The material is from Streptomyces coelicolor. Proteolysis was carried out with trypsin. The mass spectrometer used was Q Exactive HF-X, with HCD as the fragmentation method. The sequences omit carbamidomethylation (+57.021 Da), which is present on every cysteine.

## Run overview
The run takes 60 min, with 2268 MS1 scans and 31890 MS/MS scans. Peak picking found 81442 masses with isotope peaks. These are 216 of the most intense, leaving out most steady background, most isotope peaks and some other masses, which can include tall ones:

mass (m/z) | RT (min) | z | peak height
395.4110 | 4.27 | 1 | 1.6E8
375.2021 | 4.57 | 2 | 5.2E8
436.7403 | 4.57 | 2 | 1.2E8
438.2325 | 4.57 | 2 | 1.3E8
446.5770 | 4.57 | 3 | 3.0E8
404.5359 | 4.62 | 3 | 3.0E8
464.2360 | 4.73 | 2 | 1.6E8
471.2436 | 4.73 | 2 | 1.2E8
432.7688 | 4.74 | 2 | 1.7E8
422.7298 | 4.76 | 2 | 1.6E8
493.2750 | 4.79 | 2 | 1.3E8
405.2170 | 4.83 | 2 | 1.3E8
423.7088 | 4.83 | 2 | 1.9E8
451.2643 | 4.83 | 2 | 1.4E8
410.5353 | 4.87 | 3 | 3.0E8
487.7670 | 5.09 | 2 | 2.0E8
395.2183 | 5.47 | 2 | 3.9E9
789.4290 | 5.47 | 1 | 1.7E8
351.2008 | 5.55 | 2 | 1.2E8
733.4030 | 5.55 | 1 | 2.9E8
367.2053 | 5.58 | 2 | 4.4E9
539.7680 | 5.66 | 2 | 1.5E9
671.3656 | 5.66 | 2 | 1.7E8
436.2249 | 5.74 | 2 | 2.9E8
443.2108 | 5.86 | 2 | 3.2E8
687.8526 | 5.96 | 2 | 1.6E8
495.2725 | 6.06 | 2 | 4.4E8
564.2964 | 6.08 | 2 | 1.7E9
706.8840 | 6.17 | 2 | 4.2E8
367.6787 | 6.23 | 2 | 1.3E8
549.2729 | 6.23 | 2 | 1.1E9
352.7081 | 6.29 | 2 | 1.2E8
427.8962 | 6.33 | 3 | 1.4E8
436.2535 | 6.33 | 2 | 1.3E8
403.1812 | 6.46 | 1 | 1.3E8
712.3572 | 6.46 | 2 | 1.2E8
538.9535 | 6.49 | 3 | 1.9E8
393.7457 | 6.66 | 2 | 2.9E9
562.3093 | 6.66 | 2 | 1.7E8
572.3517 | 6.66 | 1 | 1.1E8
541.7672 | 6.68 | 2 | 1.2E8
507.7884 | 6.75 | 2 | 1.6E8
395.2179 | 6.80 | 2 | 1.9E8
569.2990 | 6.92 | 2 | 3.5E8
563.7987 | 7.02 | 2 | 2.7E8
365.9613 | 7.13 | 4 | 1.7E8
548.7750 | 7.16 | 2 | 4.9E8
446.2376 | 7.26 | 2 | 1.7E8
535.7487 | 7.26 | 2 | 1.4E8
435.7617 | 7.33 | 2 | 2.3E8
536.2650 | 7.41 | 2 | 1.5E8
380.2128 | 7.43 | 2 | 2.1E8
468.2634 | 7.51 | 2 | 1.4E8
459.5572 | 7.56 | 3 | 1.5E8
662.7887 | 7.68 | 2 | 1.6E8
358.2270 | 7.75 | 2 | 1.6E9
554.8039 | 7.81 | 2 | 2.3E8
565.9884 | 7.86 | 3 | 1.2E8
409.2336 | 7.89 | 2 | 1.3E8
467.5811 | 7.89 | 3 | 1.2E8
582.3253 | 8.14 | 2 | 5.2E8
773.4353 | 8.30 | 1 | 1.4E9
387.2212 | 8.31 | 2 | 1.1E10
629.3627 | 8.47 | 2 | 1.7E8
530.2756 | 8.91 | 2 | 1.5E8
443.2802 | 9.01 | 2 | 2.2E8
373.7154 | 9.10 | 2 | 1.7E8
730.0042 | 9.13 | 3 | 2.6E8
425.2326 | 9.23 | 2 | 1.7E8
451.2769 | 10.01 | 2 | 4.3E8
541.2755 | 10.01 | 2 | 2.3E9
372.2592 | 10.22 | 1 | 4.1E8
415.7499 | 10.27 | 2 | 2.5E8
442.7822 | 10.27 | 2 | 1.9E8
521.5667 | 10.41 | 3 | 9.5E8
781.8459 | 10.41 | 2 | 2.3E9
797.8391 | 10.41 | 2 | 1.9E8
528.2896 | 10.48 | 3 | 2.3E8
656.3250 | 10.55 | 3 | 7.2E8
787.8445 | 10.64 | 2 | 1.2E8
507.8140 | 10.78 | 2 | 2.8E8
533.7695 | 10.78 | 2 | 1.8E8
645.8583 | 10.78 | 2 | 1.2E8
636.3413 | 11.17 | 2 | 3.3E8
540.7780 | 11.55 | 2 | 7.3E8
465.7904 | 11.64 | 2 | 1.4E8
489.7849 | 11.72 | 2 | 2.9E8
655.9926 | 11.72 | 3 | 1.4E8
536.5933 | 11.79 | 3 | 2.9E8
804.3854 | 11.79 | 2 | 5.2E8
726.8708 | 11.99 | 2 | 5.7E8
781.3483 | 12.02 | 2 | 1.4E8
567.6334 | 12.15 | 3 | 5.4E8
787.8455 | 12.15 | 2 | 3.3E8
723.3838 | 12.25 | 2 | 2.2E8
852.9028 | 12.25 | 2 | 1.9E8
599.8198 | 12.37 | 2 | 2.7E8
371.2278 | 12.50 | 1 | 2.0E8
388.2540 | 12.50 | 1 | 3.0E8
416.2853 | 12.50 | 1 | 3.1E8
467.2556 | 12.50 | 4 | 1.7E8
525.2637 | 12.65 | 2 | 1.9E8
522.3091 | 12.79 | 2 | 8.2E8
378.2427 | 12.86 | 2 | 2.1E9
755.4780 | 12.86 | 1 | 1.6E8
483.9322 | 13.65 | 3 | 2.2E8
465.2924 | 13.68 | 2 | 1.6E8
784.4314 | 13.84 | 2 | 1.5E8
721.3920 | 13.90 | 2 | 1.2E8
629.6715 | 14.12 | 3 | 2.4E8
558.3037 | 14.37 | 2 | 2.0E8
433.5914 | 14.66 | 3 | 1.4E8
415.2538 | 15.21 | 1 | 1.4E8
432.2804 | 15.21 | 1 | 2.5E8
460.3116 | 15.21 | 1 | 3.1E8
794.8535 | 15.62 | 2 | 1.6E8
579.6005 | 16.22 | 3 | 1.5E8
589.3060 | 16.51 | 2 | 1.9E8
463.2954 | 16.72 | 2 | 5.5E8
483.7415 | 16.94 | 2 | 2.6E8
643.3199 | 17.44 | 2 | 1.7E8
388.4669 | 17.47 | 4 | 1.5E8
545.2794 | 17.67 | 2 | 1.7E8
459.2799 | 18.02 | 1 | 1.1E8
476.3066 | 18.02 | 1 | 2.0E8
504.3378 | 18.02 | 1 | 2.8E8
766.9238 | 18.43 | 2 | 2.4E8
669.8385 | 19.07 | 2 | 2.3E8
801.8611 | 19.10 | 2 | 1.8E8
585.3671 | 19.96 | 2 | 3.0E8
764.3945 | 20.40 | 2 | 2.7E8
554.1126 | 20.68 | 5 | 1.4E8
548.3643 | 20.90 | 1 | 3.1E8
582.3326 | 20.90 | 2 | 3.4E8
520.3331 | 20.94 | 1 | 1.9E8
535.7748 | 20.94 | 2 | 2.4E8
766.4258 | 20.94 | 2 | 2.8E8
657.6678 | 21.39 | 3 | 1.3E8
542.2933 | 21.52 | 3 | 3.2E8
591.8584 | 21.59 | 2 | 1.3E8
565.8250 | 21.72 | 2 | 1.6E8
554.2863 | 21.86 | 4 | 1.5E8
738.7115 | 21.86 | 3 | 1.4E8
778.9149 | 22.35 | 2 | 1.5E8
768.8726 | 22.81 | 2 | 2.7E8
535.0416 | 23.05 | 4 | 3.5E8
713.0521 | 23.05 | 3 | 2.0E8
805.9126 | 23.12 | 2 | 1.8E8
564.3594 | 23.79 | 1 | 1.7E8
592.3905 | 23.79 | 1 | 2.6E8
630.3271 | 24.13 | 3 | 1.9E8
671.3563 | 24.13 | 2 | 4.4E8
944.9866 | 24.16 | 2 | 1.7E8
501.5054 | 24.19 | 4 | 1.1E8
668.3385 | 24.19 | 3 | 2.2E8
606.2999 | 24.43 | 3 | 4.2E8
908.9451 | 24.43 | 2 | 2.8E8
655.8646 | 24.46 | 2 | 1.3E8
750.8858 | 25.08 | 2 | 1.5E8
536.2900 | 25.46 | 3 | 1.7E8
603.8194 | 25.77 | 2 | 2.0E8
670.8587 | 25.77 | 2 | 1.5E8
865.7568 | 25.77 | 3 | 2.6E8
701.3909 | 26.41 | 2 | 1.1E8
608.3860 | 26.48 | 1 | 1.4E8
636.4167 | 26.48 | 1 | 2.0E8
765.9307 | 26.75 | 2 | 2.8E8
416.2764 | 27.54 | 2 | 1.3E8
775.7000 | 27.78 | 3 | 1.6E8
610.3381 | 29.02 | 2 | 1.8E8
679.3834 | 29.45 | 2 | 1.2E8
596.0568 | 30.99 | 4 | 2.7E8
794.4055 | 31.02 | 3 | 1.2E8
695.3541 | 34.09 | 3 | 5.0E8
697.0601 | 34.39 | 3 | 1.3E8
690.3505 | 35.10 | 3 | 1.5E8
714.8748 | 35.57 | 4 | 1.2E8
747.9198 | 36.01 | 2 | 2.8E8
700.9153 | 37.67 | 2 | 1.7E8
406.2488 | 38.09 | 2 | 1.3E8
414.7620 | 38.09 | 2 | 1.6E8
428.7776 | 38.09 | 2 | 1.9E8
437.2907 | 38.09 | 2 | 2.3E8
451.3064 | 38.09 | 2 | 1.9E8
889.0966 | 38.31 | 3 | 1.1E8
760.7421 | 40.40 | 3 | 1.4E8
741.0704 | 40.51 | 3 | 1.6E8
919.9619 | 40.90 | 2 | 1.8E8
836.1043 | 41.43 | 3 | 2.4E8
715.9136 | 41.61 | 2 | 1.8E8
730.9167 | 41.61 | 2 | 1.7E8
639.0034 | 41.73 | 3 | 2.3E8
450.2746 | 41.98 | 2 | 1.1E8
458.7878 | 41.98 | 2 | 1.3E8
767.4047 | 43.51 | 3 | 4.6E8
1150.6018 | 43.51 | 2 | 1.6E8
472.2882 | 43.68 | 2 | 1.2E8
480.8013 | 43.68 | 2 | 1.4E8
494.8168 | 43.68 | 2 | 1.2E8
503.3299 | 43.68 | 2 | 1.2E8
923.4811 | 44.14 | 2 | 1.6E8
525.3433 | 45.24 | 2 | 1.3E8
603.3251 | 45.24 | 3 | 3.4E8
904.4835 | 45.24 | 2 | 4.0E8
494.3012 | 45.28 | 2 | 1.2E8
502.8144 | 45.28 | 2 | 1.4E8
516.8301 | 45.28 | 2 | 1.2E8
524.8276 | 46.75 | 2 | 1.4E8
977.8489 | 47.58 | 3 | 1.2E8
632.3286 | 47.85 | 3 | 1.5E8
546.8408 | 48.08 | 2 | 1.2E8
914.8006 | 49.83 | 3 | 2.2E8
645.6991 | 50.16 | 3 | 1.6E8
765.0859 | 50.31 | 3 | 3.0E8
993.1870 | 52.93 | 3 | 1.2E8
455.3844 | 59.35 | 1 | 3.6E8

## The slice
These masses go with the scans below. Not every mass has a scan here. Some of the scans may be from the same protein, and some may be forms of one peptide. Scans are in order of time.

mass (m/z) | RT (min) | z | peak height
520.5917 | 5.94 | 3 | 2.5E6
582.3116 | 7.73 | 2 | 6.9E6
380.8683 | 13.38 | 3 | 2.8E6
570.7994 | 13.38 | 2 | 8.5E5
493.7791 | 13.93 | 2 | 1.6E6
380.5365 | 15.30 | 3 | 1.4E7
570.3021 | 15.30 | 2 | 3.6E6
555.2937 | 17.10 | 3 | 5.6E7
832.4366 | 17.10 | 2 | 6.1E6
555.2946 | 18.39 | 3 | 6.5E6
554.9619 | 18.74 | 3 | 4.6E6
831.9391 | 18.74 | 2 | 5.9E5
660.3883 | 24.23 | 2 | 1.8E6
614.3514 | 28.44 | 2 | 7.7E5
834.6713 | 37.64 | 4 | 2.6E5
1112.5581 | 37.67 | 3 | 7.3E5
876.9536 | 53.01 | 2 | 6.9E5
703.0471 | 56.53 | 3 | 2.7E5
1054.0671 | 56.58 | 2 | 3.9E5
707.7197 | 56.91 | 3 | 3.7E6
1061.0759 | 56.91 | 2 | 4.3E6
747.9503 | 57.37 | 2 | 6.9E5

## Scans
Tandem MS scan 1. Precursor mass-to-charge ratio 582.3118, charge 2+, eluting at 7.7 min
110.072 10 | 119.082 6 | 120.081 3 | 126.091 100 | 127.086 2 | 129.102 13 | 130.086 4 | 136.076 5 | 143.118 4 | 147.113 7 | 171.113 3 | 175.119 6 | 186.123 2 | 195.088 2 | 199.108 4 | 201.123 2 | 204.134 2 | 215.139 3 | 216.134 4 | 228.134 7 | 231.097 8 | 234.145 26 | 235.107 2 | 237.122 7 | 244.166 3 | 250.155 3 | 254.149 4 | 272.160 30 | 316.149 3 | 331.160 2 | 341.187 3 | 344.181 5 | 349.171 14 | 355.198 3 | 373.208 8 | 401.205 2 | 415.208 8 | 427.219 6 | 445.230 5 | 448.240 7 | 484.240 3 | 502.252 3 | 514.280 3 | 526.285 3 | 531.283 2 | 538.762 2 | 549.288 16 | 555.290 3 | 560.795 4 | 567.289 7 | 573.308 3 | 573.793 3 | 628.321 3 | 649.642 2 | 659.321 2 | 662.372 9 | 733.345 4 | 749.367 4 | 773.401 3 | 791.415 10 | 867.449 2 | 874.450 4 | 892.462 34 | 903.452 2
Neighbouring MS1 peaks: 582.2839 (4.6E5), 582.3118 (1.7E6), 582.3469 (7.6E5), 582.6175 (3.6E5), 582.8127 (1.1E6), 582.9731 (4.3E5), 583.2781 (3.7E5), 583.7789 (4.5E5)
Assigned peaks: 126.091 = imm(K(ac)-NH3), 892.462 = y8, 272.160 = b2, 234.145 = y2, 549.288 = y5, 349.171 = y3, 129.102 = y1-H2O, 791.415 = y7, 662.372 = y6, 373.208 = b3, 231.097 = TE internal, 448.240 = y4, 147.113 = y1, 445.230 = TEIT internal, 344.181 = TEI internal, 254.149 = b2-H2O, 130.086 = y1-NH3, 216.134 = y2-H2O, 143.118 = imm(K(ac)), 874.450 = y8-H2O, 573.793 = p-NH3^2, 355.198 = b3-H2O, 573.308 = p-H2O^2, 502.252 = b4, 484.240 = b4-H2O, 316.149 = TVD internal, 773.401 = y7-H2O, 244.166 = a2, 215.139 = IT internal, 331.160 = y3-H2O, 201.123 = TV internal, 401.205 = K[+42.0106]TE internal
Best match: TK[+42.0106]TEITVDSK, probability 0.99
Protein: Gp5/Type VI secretion system Vgr protein OB-fold domain-containing protein (SCO4246, Q9L0P5)

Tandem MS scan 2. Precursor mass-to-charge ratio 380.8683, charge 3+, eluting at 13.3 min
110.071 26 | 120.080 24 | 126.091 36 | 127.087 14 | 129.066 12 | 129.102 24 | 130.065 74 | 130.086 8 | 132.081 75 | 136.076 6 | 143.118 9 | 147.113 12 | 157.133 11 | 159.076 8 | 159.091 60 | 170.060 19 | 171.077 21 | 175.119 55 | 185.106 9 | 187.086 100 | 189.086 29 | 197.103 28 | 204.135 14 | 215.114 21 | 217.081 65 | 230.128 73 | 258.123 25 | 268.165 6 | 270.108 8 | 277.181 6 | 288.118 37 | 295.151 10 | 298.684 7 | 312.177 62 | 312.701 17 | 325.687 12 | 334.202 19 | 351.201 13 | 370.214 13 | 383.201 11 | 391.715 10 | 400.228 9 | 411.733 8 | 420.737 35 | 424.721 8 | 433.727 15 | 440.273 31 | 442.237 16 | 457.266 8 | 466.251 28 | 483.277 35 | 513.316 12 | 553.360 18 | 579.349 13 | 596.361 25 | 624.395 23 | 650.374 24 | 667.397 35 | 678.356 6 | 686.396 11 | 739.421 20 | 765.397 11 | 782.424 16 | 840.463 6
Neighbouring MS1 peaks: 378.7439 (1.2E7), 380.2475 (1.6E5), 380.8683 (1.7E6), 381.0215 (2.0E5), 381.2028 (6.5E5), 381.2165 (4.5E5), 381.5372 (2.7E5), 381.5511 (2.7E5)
Assigned peaks: 230.128 = a2, 312.177 = y2, 159.091 = imm(W), 175.119 = y1, 288.118 = TDA internal, 483.277 = y3, 667.397 = y5, 466.251 = y3-NH3, 110.071 = imm(H), 258.123 = b2, 596.361 = y4, 650.374 = y5-NH3, 334.202 = y5^2, 442.237 = y7^2, 782.424 = y6, 433.727 = y7-NH3^2, 325.687 = y5-NH3^2, 765.397 = y6-NH3, 383.201 = y6-NH3^2, 295.151 = y2-NH3, 391.715 = y6^2, 270.108 = TDA-H2O internal, 298.684 = y4^2
Best match: AWTDALK[+43.0058]HR, probability 0.90
Protein: Peptide hydrolase (SCO3610, Q9XAJ2)

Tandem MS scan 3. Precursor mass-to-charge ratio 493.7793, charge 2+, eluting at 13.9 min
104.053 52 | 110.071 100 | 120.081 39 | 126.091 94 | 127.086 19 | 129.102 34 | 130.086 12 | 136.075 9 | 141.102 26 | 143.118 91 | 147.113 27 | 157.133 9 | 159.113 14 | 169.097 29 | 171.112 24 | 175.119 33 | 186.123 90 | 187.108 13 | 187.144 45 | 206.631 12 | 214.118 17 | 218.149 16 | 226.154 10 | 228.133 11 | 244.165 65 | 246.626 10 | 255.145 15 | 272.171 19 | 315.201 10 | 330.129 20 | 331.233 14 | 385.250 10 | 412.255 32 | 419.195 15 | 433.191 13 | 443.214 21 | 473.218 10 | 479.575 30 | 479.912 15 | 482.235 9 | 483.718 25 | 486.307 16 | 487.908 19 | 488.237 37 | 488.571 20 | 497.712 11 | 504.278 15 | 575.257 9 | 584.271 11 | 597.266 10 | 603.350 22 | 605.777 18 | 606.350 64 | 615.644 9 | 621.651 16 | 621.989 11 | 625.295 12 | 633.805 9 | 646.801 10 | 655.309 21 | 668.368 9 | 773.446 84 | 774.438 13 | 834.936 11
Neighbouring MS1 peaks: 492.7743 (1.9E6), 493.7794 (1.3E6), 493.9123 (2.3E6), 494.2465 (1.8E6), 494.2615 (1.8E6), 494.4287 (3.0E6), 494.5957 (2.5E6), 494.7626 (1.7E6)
Assigned peaks: 186.123 = a2, 773.446 = y7, 129.102 = y1-H2O, 147.113 = y1, 214.118 = b2, 218.149 = y2, 331.233 = y3, 130.086 = y1-NH3
Best match: NVAEEIIAK, probability 0.95
Protein: Elongation factor G 1 (fusA, P40173)

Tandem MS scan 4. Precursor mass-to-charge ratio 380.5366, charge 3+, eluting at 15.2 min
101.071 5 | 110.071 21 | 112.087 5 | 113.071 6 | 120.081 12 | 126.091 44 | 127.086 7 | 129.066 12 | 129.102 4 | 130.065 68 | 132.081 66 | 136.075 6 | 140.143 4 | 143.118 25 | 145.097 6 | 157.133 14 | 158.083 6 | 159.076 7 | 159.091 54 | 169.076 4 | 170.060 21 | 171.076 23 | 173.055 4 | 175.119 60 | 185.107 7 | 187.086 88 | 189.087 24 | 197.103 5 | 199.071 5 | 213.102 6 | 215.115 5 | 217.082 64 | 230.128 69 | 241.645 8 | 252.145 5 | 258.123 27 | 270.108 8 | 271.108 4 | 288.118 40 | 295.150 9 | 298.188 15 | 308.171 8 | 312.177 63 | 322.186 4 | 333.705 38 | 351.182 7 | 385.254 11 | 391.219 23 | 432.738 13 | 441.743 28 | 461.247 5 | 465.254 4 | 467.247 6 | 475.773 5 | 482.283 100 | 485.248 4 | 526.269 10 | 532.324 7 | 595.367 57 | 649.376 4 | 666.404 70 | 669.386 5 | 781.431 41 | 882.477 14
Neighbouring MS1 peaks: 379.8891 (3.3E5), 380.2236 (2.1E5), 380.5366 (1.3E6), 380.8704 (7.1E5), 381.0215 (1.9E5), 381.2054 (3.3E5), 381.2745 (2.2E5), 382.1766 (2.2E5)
Against scan 2, this peptide measures about 1.00 Da lighter. Shared peaks include scan 2's b2, y1 and y2. Moved by the same mass, divided by the ion's charge: scan 2's y3 to 482.283, y4 to 595.367, y4^2 to 298.188, y5 to 666.404, y5^2 to 333.705.
Assigned peaks: 482.283 = y3, 666.404 = y5, 230.128 = a2, 217.082 = TD internal, 312.177 = y2, 175.119 = y1, 595.367 = y4, 159.091 = imm(W), 126.091 = imm(K(ac)-NH3), 781.431 = y6, 288.118 = TDA internal, 333.705 = y5^2, 441.743 = y7^2, 258.123 = b2, 143.118 = imm(K(ac)), 189.087 = TD-CO internal, 391.219 = y6^2, 110.071 = imm(H), 298.188 = y4^2, 882.477 = y7, 432.738 = y7-H2O^2, 526.269 = y8-NH3^2, 295.150 = y2-NH3, 241.645 = y3^2, 270.108 = TDA-H2O internal, 308.171 = K[+42.0106]H internal, 199.071 = TD-H2O internal, 112.087 = imm(R-NH3), 465.254 = y3-NH3, 649.376 = y5-NH3
Best match: AWTDALK[+42.0106]HR, probability 0.99
Protein: Peptide hydrolase (SCO3610, Q9XAJ2)

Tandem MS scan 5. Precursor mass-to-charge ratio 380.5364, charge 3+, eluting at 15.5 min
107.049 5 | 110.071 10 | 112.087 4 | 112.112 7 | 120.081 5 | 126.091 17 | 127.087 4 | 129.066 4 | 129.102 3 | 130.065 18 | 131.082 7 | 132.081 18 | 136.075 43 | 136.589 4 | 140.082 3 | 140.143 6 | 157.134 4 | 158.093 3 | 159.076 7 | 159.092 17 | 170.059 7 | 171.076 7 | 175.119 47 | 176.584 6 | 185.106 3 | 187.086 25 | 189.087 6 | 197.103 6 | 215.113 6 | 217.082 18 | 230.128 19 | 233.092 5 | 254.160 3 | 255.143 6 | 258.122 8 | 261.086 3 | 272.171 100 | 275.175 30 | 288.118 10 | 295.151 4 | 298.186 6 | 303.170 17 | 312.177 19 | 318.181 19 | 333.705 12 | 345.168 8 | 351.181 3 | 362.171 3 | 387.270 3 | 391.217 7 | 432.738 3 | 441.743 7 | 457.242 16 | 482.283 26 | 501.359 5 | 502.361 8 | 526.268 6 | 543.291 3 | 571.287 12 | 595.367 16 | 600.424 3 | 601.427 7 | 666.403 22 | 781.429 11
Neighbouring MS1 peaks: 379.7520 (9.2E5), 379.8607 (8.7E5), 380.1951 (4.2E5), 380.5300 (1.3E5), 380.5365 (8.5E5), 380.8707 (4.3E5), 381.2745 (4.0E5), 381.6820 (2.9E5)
The same precursor as scan 4 and at about the same time. The peaks in common include scan 4's y3, y4, y4^2, y5, y5^2, y6, y6^2 and y7^2.
Assigned peaks: 175.119 = y1, 482.283 = y3, 666.403 = y5, 230.128 = a2, 312.177 = y2, 126.091 = imm(K(ac)-NH3), 159.092 = imm(W), 595.367 = y4, 333.705 = y5^2, 781.429 = y6, 288.118 = TDA internal, 110.071 = imm(H), 258.122 = b2, 391.217 = y6^2, 441.743 = y7^2, 526.268 = y8-NH3^2, 298.186 = y4^2, 112.087 = imm(R-NH3), 295.151 = y2-NH3, 432.738 = y7-H2O^2, 158.093 = y1-NH3
Best match: AWTDALK[+42.0106]HR, probability 0.99
Protein: Peptide hydrolase (SCO3610, Q9XAJ2)

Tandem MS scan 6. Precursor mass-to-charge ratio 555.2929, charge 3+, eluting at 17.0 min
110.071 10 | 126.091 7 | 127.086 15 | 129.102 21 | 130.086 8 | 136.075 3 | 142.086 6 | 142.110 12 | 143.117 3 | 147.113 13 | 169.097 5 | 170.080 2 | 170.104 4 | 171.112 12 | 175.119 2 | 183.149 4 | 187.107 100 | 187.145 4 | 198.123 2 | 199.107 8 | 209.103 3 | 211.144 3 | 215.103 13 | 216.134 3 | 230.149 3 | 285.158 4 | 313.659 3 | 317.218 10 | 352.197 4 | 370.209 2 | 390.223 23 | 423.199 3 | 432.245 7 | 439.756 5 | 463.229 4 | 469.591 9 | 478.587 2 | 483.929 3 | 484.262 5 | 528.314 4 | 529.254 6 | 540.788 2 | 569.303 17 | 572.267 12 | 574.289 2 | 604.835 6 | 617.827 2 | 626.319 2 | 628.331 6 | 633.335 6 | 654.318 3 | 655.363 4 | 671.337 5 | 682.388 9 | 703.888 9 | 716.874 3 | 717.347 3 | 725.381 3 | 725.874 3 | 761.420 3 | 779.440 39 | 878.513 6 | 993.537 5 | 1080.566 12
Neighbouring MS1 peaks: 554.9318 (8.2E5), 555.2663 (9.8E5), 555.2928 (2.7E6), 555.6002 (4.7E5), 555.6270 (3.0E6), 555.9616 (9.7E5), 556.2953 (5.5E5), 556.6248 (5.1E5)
Assigned peaks: none made
Best match: no peptide assigned

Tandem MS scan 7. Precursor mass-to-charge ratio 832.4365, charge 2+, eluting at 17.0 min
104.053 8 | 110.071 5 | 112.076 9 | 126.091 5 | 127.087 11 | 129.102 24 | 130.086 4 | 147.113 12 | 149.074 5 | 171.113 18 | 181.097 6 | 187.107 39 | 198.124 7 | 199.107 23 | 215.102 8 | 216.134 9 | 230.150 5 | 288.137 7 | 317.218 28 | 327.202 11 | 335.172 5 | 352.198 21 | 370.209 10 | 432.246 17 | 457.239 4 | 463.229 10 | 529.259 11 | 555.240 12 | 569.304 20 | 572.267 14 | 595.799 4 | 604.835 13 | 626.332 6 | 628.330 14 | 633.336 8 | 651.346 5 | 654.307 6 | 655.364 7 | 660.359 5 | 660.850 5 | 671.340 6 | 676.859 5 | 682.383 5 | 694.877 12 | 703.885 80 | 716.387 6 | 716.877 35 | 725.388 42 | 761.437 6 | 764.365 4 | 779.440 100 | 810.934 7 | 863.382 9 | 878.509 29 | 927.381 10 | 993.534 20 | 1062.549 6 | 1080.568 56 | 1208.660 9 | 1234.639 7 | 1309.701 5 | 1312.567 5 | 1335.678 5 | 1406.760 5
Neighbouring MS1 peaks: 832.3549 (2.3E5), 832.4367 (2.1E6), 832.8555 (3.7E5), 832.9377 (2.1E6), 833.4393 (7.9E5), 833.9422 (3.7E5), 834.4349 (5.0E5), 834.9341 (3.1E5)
Assigned peaks: none made
Best match: unidentified

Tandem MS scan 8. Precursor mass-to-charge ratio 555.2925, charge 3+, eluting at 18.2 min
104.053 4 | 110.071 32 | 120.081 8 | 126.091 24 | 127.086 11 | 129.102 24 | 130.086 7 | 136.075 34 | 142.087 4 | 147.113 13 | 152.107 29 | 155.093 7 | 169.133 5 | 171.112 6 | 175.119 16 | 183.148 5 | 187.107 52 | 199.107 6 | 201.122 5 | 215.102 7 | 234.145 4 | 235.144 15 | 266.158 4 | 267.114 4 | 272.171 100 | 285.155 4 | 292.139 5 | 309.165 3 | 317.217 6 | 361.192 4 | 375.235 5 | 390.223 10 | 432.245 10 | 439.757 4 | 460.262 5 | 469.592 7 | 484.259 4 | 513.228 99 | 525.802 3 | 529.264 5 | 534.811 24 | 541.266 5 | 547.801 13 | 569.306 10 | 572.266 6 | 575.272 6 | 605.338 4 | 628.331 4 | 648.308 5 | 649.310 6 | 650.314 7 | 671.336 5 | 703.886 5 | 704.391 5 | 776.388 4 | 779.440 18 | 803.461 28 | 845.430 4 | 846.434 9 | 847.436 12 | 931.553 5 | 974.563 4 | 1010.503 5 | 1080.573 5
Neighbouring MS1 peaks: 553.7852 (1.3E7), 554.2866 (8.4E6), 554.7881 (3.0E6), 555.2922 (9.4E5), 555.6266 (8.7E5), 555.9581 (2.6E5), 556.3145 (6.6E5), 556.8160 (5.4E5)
Assigned peaks: 187.107 = a2, 110.071 = imm(H), 126.091 = imm(K(ac)-NH3), 129.102 = y1-H2O, 779.440 = y7, 147.113 = y1, 569.306 = y5, 390.223 = y7^2, 432.245 = y4, 130.086 = y1-NH3, 215.102 = b2, 317.217 = y3, 1080.573 = y10, 439.757 = y8^2, 285.155 = y5^2
Best match: DVPTK[+42.0106]SDVPLHDGLK picked at isotope +1, probability 0.85
Protein: Gp5/Type VI secretion system Vgr protein OB-fold domain-containing protein (SCO4246, Q9L0P5)

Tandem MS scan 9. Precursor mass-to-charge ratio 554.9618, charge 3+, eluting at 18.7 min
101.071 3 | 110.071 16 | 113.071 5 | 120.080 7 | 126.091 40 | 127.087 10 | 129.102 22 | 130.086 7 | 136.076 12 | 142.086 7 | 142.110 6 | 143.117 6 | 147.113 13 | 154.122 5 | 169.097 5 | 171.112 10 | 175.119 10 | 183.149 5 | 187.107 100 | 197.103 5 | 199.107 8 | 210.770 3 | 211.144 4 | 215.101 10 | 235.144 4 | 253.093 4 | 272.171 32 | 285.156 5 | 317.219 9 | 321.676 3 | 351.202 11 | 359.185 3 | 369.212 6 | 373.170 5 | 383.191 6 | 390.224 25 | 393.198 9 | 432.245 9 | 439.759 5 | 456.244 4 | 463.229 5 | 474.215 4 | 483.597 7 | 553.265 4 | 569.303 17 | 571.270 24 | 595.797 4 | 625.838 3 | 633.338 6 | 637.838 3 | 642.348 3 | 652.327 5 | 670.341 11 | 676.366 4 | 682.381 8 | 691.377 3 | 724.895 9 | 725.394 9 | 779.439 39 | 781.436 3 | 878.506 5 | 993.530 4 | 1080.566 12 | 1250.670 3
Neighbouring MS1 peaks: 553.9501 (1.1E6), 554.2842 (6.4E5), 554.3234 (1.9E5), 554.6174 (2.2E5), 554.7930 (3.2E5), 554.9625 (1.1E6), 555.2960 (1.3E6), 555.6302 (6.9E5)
Assigned peaks: 187.107 = a2, 126.091 = imm(K(ac)-NH3), 779.439 = y7, 390.224 = y7^2, 571.270 = PTK[+42.0106]SD internal, 129.102 = y1-H2O, 569.303 = y5, 110.071 = imm(H), 147.113 = y1, 1080.566 = y10, 351.202 = PTK[+42.0106]-H2O internal, 670.341 = b6, 215.101 = b2, 171.112 = GL internal, 725.394 = y13^2 iso1, 724.895 = y13^2, 317.219 = y3, 432.245 = y4, 199.107 = PT internal, 682.381 = y6, 483.597 = y13^3, 130.086 = y1-NH3, 369.212 = PTK[+42.0106] internal, 633.338 = PLHDGL internal, 143.117 = imm(K(ac)), 878.506 = y8, 463.229 = PLHD internal, 183.149 = PL-CO internal, 439.759 = y8^2, 652.327 = b6-H2O, 285.156 = y5^2, 373.170 = K[+42.0106]SD internal, 676.366 = y12^2, 253.093 = HD internal, 456.244 = PTK[+42.0106]S internal, 993.530 = y9, 211.144 = PL internal, 474.215 = TK[+42.0106]SD internal, 642.348 = a6, 625.838 = y11^2, 1250.670 = y11
Best match: DVPTK[+42.0106]SDVPLHDGLK, probability 0.99
Protein: Gp5/Type VI secretion system Vgr protein OB-fold domain-containing protein (SCO4246, Q9L0P5)

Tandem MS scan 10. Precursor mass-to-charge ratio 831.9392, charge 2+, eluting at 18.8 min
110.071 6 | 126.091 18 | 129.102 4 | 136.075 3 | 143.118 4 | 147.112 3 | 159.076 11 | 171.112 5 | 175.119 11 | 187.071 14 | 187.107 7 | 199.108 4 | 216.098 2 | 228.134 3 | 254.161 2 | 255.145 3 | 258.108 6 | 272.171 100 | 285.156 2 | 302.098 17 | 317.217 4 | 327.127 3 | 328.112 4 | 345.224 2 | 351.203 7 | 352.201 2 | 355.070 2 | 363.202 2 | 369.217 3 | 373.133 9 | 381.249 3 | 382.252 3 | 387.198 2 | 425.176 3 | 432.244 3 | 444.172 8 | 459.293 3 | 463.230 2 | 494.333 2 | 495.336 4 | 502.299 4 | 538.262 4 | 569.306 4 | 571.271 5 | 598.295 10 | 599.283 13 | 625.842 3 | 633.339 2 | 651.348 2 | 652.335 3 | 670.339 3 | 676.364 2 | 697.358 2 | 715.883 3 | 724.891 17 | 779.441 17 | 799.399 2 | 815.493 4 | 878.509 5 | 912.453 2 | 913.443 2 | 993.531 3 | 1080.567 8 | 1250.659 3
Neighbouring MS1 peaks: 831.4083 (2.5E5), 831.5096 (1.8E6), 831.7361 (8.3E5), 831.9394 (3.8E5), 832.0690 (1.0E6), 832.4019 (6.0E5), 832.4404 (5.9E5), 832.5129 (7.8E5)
Same neutral mass as scan 9, in a different charge state and at about the same time. Recurring here: that scan's y7, y8, y9, y10, y11, y11^2, y12^2 and y13^2.
Assigned peaks: 126.091 = imm(K(ac)-NH3), 724.891 = y13^2, 779.441 = y7, 1080.567 = y10, 187.107 = a2, 110.071 = imm(H), 571.271 = PTK[+42.0106]SD internal, 878.509 = y8, 317.217 = y3, 569.306 = y5, 129.102 = y1-H2O, 143.118 = imm(K(ac)), 432.244 = y4, 147.112 = y1, 670.339 = b6, 993.531 = y9, 625.842 = y11^2, 652.335 = b6-H2O, 715.883 = y13-H2O^2, 1250.659 = y11, 676.364 = y12^2, 633.339 = PLHDGL internal, 463.230 = PLHD internal
Best match: DVPTK[+42.0106]SDVPLHDGLK, probability 0.99
Protein: Gp5/Type VI secretion system Vgr protein OB-fold domain-containing protein (SCO4246, Q9L0P5)

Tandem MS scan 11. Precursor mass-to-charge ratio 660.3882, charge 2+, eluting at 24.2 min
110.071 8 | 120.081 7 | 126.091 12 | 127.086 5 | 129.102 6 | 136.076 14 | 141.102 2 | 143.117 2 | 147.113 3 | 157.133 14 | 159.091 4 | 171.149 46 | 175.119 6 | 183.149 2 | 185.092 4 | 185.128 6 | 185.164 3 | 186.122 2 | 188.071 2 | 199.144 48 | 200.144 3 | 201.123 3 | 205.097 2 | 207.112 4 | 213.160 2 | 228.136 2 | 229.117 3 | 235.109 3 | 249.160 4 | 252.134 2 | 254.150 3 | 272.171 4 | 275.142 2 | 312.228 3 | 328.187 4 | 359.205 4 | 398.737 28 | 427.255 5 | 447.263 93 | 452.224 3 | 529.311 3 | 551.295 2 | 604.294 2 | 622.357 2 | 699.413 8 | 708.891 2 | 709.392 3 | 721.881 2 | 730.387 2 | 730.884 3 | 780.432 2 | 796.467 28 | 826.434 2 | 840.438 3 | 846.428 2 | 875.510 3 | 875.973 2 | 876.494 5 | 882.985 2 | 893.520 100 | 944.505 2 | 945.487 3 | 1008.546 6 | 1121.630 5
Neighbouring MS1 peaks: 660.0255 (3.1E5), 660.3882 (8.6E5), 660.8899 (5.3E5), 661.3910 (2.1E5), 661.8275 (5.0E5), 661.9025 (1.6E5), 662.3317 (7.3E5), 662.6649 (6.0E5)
Assigned peaks: 893.520 = y8, 447.263 = y8^2, 199.144 = b2, 171.149 = a2, 398.737 = y7^2, 796.467 = y7, 126.091 = imm(K(ac)-NH3), 699.413 = y6, 1008.546 = y9, 175.119 = y1, 427.255 = b4, 876.494 = y8-NH3, 1121.630 = y10, 272.171 = y2, 328.187 = VLD internal, 359.205 = y3, 185.092 = SP internal, 201.123 = LD-CO internal, 529.311 = y4, 312.228 = b3, 229.117 = LD internal, 875.510 = y8-H2O, 185.164 = VL-CO internal, 143.117 = imm(K(ac)), 213.160 = VL internal, 622.357 = PPGLK[+42.0106]S internal, 252.134 = PPG internal
Best match: VVLDPPGLK[+42.0106]SPR, probability 0.99
Protein: Peptide hydrolase (SCO3610, Q9XAJ2)

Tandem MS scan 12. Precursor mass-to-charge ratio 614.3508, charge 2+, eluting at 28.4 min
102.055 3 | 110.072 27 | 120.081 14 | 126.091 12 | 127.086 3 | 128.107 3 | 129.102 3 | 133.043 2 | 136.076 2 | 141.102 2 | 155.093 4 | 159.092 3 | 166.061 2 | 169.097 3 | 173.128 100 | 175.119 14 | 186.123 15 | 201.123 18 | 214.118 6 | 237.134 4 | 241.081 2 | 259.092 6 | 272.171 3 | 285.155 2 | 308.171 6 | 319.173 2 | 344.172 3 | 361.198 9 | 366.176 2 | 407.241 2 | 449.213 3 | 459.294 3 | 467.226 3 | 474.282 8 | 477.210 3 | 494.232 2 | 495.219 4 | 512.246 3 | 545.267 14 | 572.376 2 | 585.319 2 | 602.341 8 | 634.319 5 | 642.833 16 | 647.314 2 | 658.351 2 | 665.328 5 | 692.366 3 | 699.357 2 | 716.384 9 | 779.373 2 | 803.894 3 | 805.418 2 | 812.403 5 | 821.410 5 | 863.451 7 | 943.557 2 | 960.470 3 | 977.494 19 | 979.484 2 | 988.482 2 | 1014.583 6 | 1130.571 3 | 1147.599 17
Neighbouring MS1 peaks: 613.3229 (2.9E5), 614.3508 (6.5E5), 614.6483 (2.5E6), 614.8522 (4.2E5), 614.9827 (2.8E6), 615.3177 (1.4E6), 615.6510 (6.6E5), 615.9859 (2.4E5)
Compared with scan 3, this peptide measures about 241.14 Da heavier. Recurring here: scan 3's b2. Shifted by that mass: that scan's y2 to 459.294 (y4 here), y3 to 572.376 (y5 here), y7 to 1014.583 (y9 here).
Assigned peaks: 201.123 = y2-NH3, 186.123 = a2, 126.091 = imm(K(ac)-NH3), 1014.583 = y9, 214.118 = b2, 459.294 = y4, 129.102 = y1-H2O, 102.055 = imm(E), 285.155 = b3, 572.376 = y5
Best match: NVAEEIIAK[+42.0106]AK, probability 0.80; else NVAEEIIAKAK[+42.0106], probability 0.10
Protein: Elongation factor G 1 (fusA, P40173)

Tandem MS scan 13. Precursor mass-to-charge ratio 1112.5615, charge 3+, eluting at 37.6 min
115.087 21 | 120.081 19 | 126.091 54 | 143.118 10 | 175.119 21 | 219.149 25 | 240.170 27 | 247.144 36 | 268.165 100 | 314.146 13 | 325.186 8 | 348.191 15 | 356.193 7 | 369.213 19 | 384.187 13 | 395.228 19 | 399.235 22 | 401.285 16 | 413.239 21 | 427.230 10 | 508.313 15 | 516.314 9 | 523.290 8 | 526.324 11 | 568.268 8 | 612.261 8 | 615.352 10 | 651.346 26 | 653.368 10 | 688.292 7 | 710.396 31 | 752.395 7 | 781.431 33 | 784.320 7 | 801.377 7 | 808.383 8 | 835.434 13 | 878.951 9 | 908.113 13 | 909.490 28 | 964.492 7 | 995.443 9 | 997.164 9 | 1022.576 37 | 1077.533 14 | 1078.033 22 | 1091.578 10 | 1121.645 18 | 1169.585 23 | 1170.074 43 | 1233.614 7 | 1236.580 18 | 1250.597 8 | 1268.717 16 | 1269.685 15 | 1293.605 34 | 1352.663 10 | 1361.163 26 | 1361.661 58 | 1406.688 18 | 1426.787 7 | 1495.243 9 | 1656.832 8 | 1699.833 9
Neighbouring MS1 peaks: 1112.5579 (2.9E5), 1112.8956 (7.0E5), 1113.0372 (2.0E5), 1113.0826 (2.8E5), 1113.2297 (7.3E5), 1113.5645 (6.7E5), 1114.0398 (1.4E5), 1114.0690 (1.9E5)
Assigned peaks: 1361.661 = y27^2 iso1, 126.091 = imm(K(ac)-NH3), 1022.576 = y9, 247.144 = b2, 781.431 = y7, 710.396 = y6, 909.490 = y8, 1361.163 = y27^2, 219.149 = a2, 1169.585 = y22^2, 1078.033 = y20^2 iso1, 175.119 = y1, 369.213 = TPK[+42.0106] internal, 120.081 = imm(F), 1121.645 = y10, 1268.717 = y11, 401.285 = y3, 348.191 = b3, 1077.533 = y20^2, 384.187 = PSAGA internal, 835.434 = y15^2, 1352.663 = y27-NH3^2, 143.118 = imm(K(ac)), 427.230 = b4-H2O, 653.368 = y5, 615.352 = b5, 516.314 = y4, 523.290 = PK[+42.0106]PSA internal, 612.261 = PSPNTD internal, 1426.787 = y13, 1233.614 = y24^2
Best match: FVTPK[+42.0106]PSAGAPSPNTDGDQSAFVLQAGHDILR, probability 0.99
Protein: Gp5/Type VI secretion system Vgr protein OB-fold domain-containing protein (SCO4246, Q9L0P5)

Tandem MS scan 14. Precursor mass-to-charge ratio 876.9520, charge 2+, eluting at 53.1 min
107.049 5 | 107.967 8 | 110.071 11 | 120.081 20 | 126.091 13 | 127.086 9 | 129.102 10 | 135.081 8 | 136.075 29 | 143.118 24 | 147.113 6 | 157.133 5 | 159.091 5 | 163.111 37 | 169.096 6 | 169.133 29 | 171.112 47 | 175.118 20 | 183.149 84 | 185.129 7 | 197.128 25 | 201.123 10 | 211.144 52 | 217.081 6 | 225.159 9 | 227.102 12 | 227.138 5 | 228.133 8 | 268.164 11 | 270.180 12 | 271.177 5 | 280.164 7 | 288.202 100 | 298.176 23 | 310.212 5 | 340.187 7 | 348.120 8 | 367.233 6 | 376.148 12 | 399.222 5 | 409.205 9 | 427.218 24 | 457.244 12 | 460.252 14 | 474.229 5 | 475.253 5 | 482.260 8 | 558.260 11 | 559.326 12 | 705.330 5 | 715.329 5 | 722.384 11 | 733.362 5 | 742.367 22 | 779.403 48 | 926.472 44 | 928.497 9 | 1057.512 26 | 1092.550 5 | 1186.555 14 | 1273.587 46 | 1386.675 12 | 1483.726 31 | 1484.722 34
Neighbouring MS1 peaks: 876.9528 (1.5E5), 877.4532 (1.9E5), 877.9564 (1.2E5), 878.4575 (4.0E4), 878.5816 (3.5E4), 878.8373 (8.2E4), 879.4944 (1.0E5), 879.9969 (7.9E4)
Assigned peaks: 288.202 = y2, 183.149 = PL-CO internal, 211.144 = PL internal, 779.403 = y7, 171.112 = b2, 1273.587 = y11, 926.472 = y8, 1484.722 = y13 iso1, 1483.726 = y13, 136.075 = imm(Y), 169.133 = VP-CO internal, 1057.512 = y9, 197.128 = VP internal, 427.218 = PLSE internal, 143.118 = a2, 298.176 = PLS internal, 742.367 = y13^2, 175.118 = y1, 120.081 = imm(F), 1186.555 = y10, 460.252 = y4, 1386.675 = y12, 270.180 = b3, 559.326 = y5, 558.260 = PLSEM internal, 722.384 = y6, 201.123 = LS internal, 348.120 = SEM internal, 280.164 = PLS-H2O internal, 217.081 = SE internal, 367.233 = b4, 733.362 = y13-H2O^2, 705.330 = PLSEMF internal, 310.212 = LVP internal, 271.177 = y2-NH3
Best match: GLVPLSEMFGYVGDLR, probability 0.99
Protein: Elongation factor G 1 (fusA, P40173)

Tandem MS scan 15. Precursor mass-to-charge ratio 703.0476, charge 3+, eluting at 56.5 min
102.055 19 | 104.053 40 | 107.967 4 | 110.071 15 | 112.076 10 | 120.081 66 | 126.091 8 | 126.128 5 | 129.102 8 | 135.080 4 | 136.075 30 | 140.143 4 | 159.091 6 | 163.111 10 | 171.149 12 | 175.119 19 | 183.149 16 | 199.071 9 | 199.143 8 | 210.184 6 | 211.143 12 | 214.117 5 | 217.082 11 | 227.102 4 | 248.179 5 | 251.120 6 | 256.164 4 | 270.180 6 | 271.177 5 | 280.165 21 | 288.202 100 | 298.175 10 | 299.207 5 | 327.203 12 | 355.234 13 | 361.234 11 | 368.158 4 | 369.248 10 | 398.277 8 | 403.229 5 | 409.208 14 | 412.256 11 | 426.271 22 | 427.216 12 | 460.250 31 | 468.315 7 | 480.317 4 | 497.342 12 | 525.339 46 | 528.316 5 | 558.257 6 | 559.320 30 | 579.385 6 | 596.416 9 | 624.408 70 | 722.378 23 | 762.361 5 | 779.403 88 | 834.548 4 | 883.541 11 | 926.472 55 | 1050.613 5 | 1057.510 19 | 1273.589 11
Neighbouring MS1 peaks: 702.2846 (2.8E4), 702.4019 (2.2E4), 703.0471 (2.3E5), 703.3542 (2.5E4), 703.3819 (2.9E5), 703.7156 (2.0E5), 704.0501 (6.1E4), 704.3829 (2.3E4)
Compared with scan 14, the neutral mass is about 354.23 Da heavier. The peaks in common include scan 14's y2, y4, y5, y6, y7, y8, y9 and y11. Shifted by that mass: that scan's b2 to 525.339 (b5 here), b3 to 624.408 (b6 here).
Assigned peaks: 288.202 = y2, 779.403 = y7, 624.408 = b6, 120.081 = imm(F), 926.472 = y8, 525.339 = b5, 104.053 = imm(M), 460.250 = y4, 559.320 = y5, 136.075 = imm(Y), 722.378 = y6, 426.271 = VK[+27.9949]GL internal, 280.165 = y5^2, 102.055 = imm(E), 175.119 = y1, 1057.510 = y9, 183.149 = PL-CO internal, 355.234 = b3, 497.342 = a5, 327.203 = K[+27.9949]GL internal, 211.143 = PL internal, 427.216 = PLSE internal, 171.149 = a2, 412.256 = b4, 1273.589 = y11, 361.234 = b7^2, 217.082 = SE internal, 298.175 = PLS internal, 596.416 = a6, 199.071 = SE-H2O internal, 199.143 = b2, 270.180 = GLV internal, 558.257 = PLSEM internal, 271.177 = y2-NH3, 1050.613 = b10, 214.117 = K[+27.9949]G internal, 403.229 = y3, 256.164 = VK[+27.9949] internal, 834.548 = b8, 368.158 = FGY internal
Best match: VVK[+27.9949]GLVPLSEMFGYVGDLR, probability 0.90
Protein: Elongation factor G 1 (fusA, P40173)

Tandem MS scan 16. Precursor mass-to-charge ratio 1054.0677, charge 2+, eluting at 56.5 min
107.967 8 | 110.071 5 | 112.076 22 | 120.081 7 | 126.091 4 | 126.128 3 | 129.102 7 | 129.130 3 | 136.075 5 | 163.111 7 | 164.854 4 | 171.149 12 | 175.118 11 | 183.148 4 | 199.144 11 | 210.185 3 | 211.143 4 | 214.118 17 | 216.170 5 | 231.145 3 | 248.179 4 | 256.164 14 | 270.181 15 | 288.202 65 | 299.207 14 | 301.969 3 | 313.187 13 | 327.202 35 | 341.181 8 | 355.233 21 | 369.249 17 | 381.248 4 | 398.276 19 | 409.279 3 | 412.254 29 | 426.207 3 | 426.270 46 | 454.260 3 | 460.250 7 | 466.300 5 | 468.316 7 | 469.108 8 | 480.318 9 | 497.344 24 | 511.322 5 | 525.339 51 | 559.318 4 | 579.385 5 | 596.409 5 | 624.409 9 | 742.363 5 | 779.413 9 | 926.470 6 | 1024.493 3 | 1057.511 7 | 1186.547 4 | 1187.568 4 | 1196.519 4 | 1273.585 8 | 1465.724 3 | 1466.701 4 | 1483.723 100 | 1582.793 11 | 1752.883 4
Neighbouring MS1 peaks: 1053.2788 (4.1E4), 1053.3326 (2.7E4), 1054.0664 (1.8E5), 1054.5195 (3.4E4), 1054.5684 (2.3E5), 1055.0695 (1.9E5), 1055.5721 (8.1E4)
Same neutral mass as scan 15, in a different charge state and at about the same time. Shared peaks include scan 15's b6, y1, y2, y4, y5, y8, y9 and y11.
Assigned peaks: 1483.723 = y13, 288.202 = y2, 525.339 = b5, 426.270 = VK[+27.9949]GL internal, 327.202 = K[+27.9949]GL internal, 412.254 = b4, 497.344 = a5, 355.233 = b3, 214.118 = K[+27.9949]G internal, 270.181 = GLV internal, 256.164 = VK[+27.9949] internal, 313.187 = VK[+27.9949]G internal, 171.149 = a2, 199.144 = b2, 175.118 = y1, 1582.793 = y14, 624.409 = b6, 1273.585 = y11, 1057.511 = y9, 120.081 = imm(F), 460.250 = y4, 926.470 = y8, 136.075 = imm(Y), 742.363 = y13^2, 596.409 = a6, 559.318 = y5, 1752.883 = y16, 183.148 = PL-CO internal, 1186.547 = y10, 211.143 = PL internal, 1466.701 = y13-NH3
Best match: VVK[+27.9949]GLVPLSEMFGYVGDLR, probability 0.90
Protein: Elongation factor G 1 (fusA, P40173)

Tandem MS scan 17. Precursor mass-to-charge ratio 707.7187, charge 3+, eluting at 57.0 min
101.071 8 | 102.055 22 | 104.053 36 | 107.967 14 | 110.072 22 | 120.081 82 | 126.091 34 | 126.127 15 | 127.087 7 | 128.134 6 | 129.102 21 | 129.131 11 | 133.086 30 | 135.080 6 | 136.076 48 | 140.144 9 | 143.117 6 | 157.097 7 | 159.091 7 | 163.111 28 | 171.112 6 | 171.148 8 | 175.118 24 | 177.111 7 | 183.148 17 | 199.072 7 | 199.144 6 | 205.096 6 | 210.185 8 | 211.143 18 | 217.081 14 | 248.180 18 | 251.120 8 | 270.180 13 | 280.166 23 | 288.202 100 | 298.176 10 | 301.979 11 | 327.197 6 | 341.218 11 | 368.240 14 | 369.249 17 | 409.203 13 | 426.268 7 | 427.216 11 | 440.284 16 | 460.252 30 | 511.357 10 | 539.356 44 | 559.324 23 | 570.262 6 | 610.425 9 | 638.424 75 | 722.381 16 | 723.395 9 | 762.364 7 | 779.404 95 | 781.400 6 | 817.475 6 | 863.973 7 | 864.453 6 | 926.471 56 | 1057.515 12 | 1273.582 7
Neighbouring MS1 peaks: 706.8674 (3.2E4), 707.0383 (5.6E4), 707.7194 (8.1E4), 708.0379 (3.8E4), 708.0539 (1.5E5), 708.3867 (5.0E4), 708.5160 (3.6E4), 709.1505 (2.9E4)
Compared with scan 15, the neutral mass is about 14.01 Da heavier. Recurring here: scan 15's y4, y5, y5^2, y6, y7, y8, y9 and y11. Moved by the same mass, divided by the ion's charge: scan 15's b3 to 369.249, b4 to 426.268, b5 to 539.356, b6 to 638.424, b7^2 to 368.240.
Assigned peaks: 288.202 = y2, 779.404 = y7, 120.081 = imm(F), 638.424 = b6, 926.471 = y8, 136.076 = imm(Y), 539.356 = b5, 104.053 = imm(M), 126.091 = imm(K(ac)-NH3), 460.252 = y4, 175.118 = y1, 559.324 = y5, 280.166 = y5^2, 102.055 = imm(E), 129.102 = VG-CO internal, 211.143 = PL internal, 183.148 = PL-CO internal, 369.249 = b3, 440.284 = VK[+42.0106]GL internal, 722.381 = y6, 217.081 = SE internal, 368.240 = b7^2, 270.180 = b5^2, 1057.515 = y9, 341.218 = K[+42.0106]GL internal, 427.216 = PLSE internal, 298.176 = PLS internal, 511.357 = a5, 610.425 = a6, 171.148 = a2, 762.364 = y7-NH3, 426.268 = b4, 199.072 = SE-H2O internal, 1273.582 = y11, 157.097 = VG internal, 205.096 = FG internal, 199.144 = b2, 143.117 = imm(K(ac)), 171.112 = GL internal
Best match: VVK[+42.0106]GLVPLSEMFGYVGDLR, probability 0.98
Protein: Elongation factor G 1 (fusA, P40173)

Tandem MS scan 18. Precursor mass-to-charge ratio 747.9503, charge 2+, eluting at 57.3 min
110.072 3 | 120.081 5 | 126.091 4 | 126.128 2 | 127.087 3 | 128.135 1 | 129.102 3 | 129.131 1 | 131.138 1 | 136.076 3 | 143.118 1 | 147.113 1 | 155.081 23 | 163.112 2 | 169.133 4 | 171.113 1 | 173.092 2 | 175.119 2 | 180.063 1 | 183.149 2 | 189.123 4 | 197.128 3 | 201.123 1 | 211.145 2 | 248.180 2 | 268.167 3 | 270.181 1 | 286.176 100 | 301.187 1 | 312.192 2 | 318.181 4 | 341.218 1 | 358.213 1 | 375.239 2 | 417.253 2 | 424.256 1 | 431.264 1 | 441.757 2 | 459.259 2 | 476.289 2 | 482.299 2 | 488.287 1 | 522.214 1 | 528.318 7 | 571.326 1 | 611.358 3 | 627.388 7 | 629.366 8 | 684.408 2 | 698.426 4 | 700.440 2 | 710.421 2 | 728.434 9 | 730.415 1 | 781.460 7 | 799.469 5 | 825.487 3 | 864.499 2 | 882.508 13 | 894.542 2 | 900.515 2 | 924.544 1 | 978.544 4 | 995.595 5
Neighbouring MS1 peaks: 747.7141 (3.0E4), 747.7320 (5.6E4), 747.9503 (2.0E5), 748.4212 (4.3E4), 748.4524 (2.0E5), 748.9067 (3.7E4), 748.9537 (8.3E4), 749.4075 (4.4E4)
Assigned peaks: 286.176 = y3, 155.081 = PG internal, 882.508 = b8-H2O, 728.434 = b6, 629.366 = b5, 627.388 = PIFK[+42.0106]V internal, 528.318 = PIFK[+42.0106] internal, 781.460 = b7-H2O, 995.595 = b9-H2O, 799.469 = b7, 120.081 = imm(F), 169.133 = PV-CO internal, 698.426 = PIFK[+42.0106]VA internal, 126.091 = imm(K(ac)-NH3), 318.181 = FK[+42.0106] internal, 189.123 = y2, 197.128 = PV internal, 127.087 = PG-CO internal, 268.167 = y3-H2O, 611.358 = b5-H2O, 710.421 = b6-H2O, 459.259 = b4, 173.092 = AT internal, 211.145 = PI internal, 900.515 = b8, 482.299 = y5, 441.757 = b8-H2O^2, 183.149 = PI-CO internal, 700.440 = a6, 312.192 = b3, 431.264 = a4, 270.181 = K[+42.0106]V internal, 488.287 = FK[+42.0106]VA internal, 358.213 = PIF internal, 171.113 = a2, 143.118 = imm(K(ac)), 341.218 = K[+42.0106]VA internal
Best match: TPIFK[+42.0106]VATIPVPGL, probability 0.99
Protein: Gp5/Type VI secretion system Vgr protein OB-fold domain-containing protein (SCO4246, Q9L0P5)

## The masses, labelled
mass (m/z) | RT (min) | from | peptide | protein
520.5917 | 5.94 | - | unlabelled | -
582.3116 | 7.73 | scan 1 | TK[+42.0106]TEITVDSK | Gp5/Type VI secretion system Vgr protein OB-fold domain-containing protein (Q9L0P5)
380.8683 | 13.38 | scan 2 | AWTDALK[+43.0058]HR | Peptide hydrolase (Q9XAJ2)
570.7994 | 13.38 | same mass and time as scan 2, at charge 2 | AWTDALK[+43.0058]HR | Peptide hydrolase (Q9XAJ2)
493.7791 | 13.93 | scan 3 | NVAEEIIAK | fusA
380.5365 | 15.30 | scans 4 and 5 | AWTDALK[+42.0106]HR | Peptide hydrolase (Q9XAJ2)
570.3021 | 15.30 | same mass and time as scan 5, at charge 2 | AWTDALK[+42.0106]HR | Peptide hydrolase (Q9XAJ2)
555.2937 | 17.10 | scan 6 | unlabelled | -
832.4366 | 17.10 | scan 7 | unlabelled | -
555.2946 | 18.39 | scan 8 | DVPTK[+42.0106]SDVPLHDGLK picked at isotope +1 | Gp5/Type VI secretion system Vgr protein OB-fold domain-containing protein (Q9L0P5)
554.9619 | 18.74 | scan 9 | DVPTK[+42.0106]SDVPLHDGLK | Gp5/Type VI secretion system Vgr protein OB-fold domain-containing protein (Q9L0P5)
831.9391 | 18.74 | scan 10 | DVPTK[+42.0106]SDVPLHDGLK | Gp5/Type VI secretion system Vgr protein OB-fold domain-containing protein (Q9L0P5)
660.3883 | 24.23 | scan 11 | VVLDPPGLK[+42.0106]SPR | Peptide hydrolase (Q9XAJ2)
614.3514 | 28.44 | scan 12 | NVAEEIIAK[+42.0106]AK (site uncertain) | fusA
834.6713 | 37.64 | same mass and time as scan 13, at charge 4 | FVTPK[+42.0106]PSAGAPSPNTDGDQSAFVLQAGHDILR | Gp5/Type VI secretion system Vgr protein OB-fold domain-containing protein (Q9L0P5)
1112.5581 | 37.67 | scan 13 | FVTPK[+42.0106]PSAGAPSPNTDGDQSAFVLQAGHDILR | Gp5/Type VI secretion system Vgr protein OB-fold domain-containing protein (Q9L0P5)
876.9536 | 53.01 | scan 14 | GLVPLSEMFGYVGDLR | fusA
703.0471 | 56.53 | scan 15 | VVK[+27.9949]GLVPLSEMFGYVGDLR | fusA
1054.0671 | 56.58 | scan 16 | VVK[+27.9949]GLVPLSEMFGYVGDLR | fusA
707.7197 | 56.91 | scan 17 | VVK[+42.0106]GLVPLSEMFGYVGDLR | fusA
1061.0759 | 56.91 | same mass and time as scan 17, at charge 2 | VVK[+42.0106]GLVPLSEMFGYVGDLR | fusA
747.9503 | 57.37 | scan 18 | TPIFK[+42.0106]VATIPVPGL | Gp5/Type VI secretion system Vgr protein OB-fold domain-containing protein (Q9L0P5)

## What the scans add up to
- Scans 1, 8, 9, 10, 13 and 18: 4 peptides of Gp5/Type VI secretion system Vgr protein OB-fold domain-containing protein (SCO4246, Q9L0P5). These scans cover residues 184-215, 460-474, 520-529 and 630-643 of its 643 residues.
- Scans 2, 4, 5 and 11: 2 peptides of Peptide hydrolase (SCO3610, Q9XAJ2). These scans cover residues 338-349 and 425-433 of its 606 residues.
- Scans 3, 12, 14, 15, 16 and 17: 4 peptides of Elongation factor G 1 (fusA, P40173). These scans cover residues 656-674 and 696-706 of its 708 residues.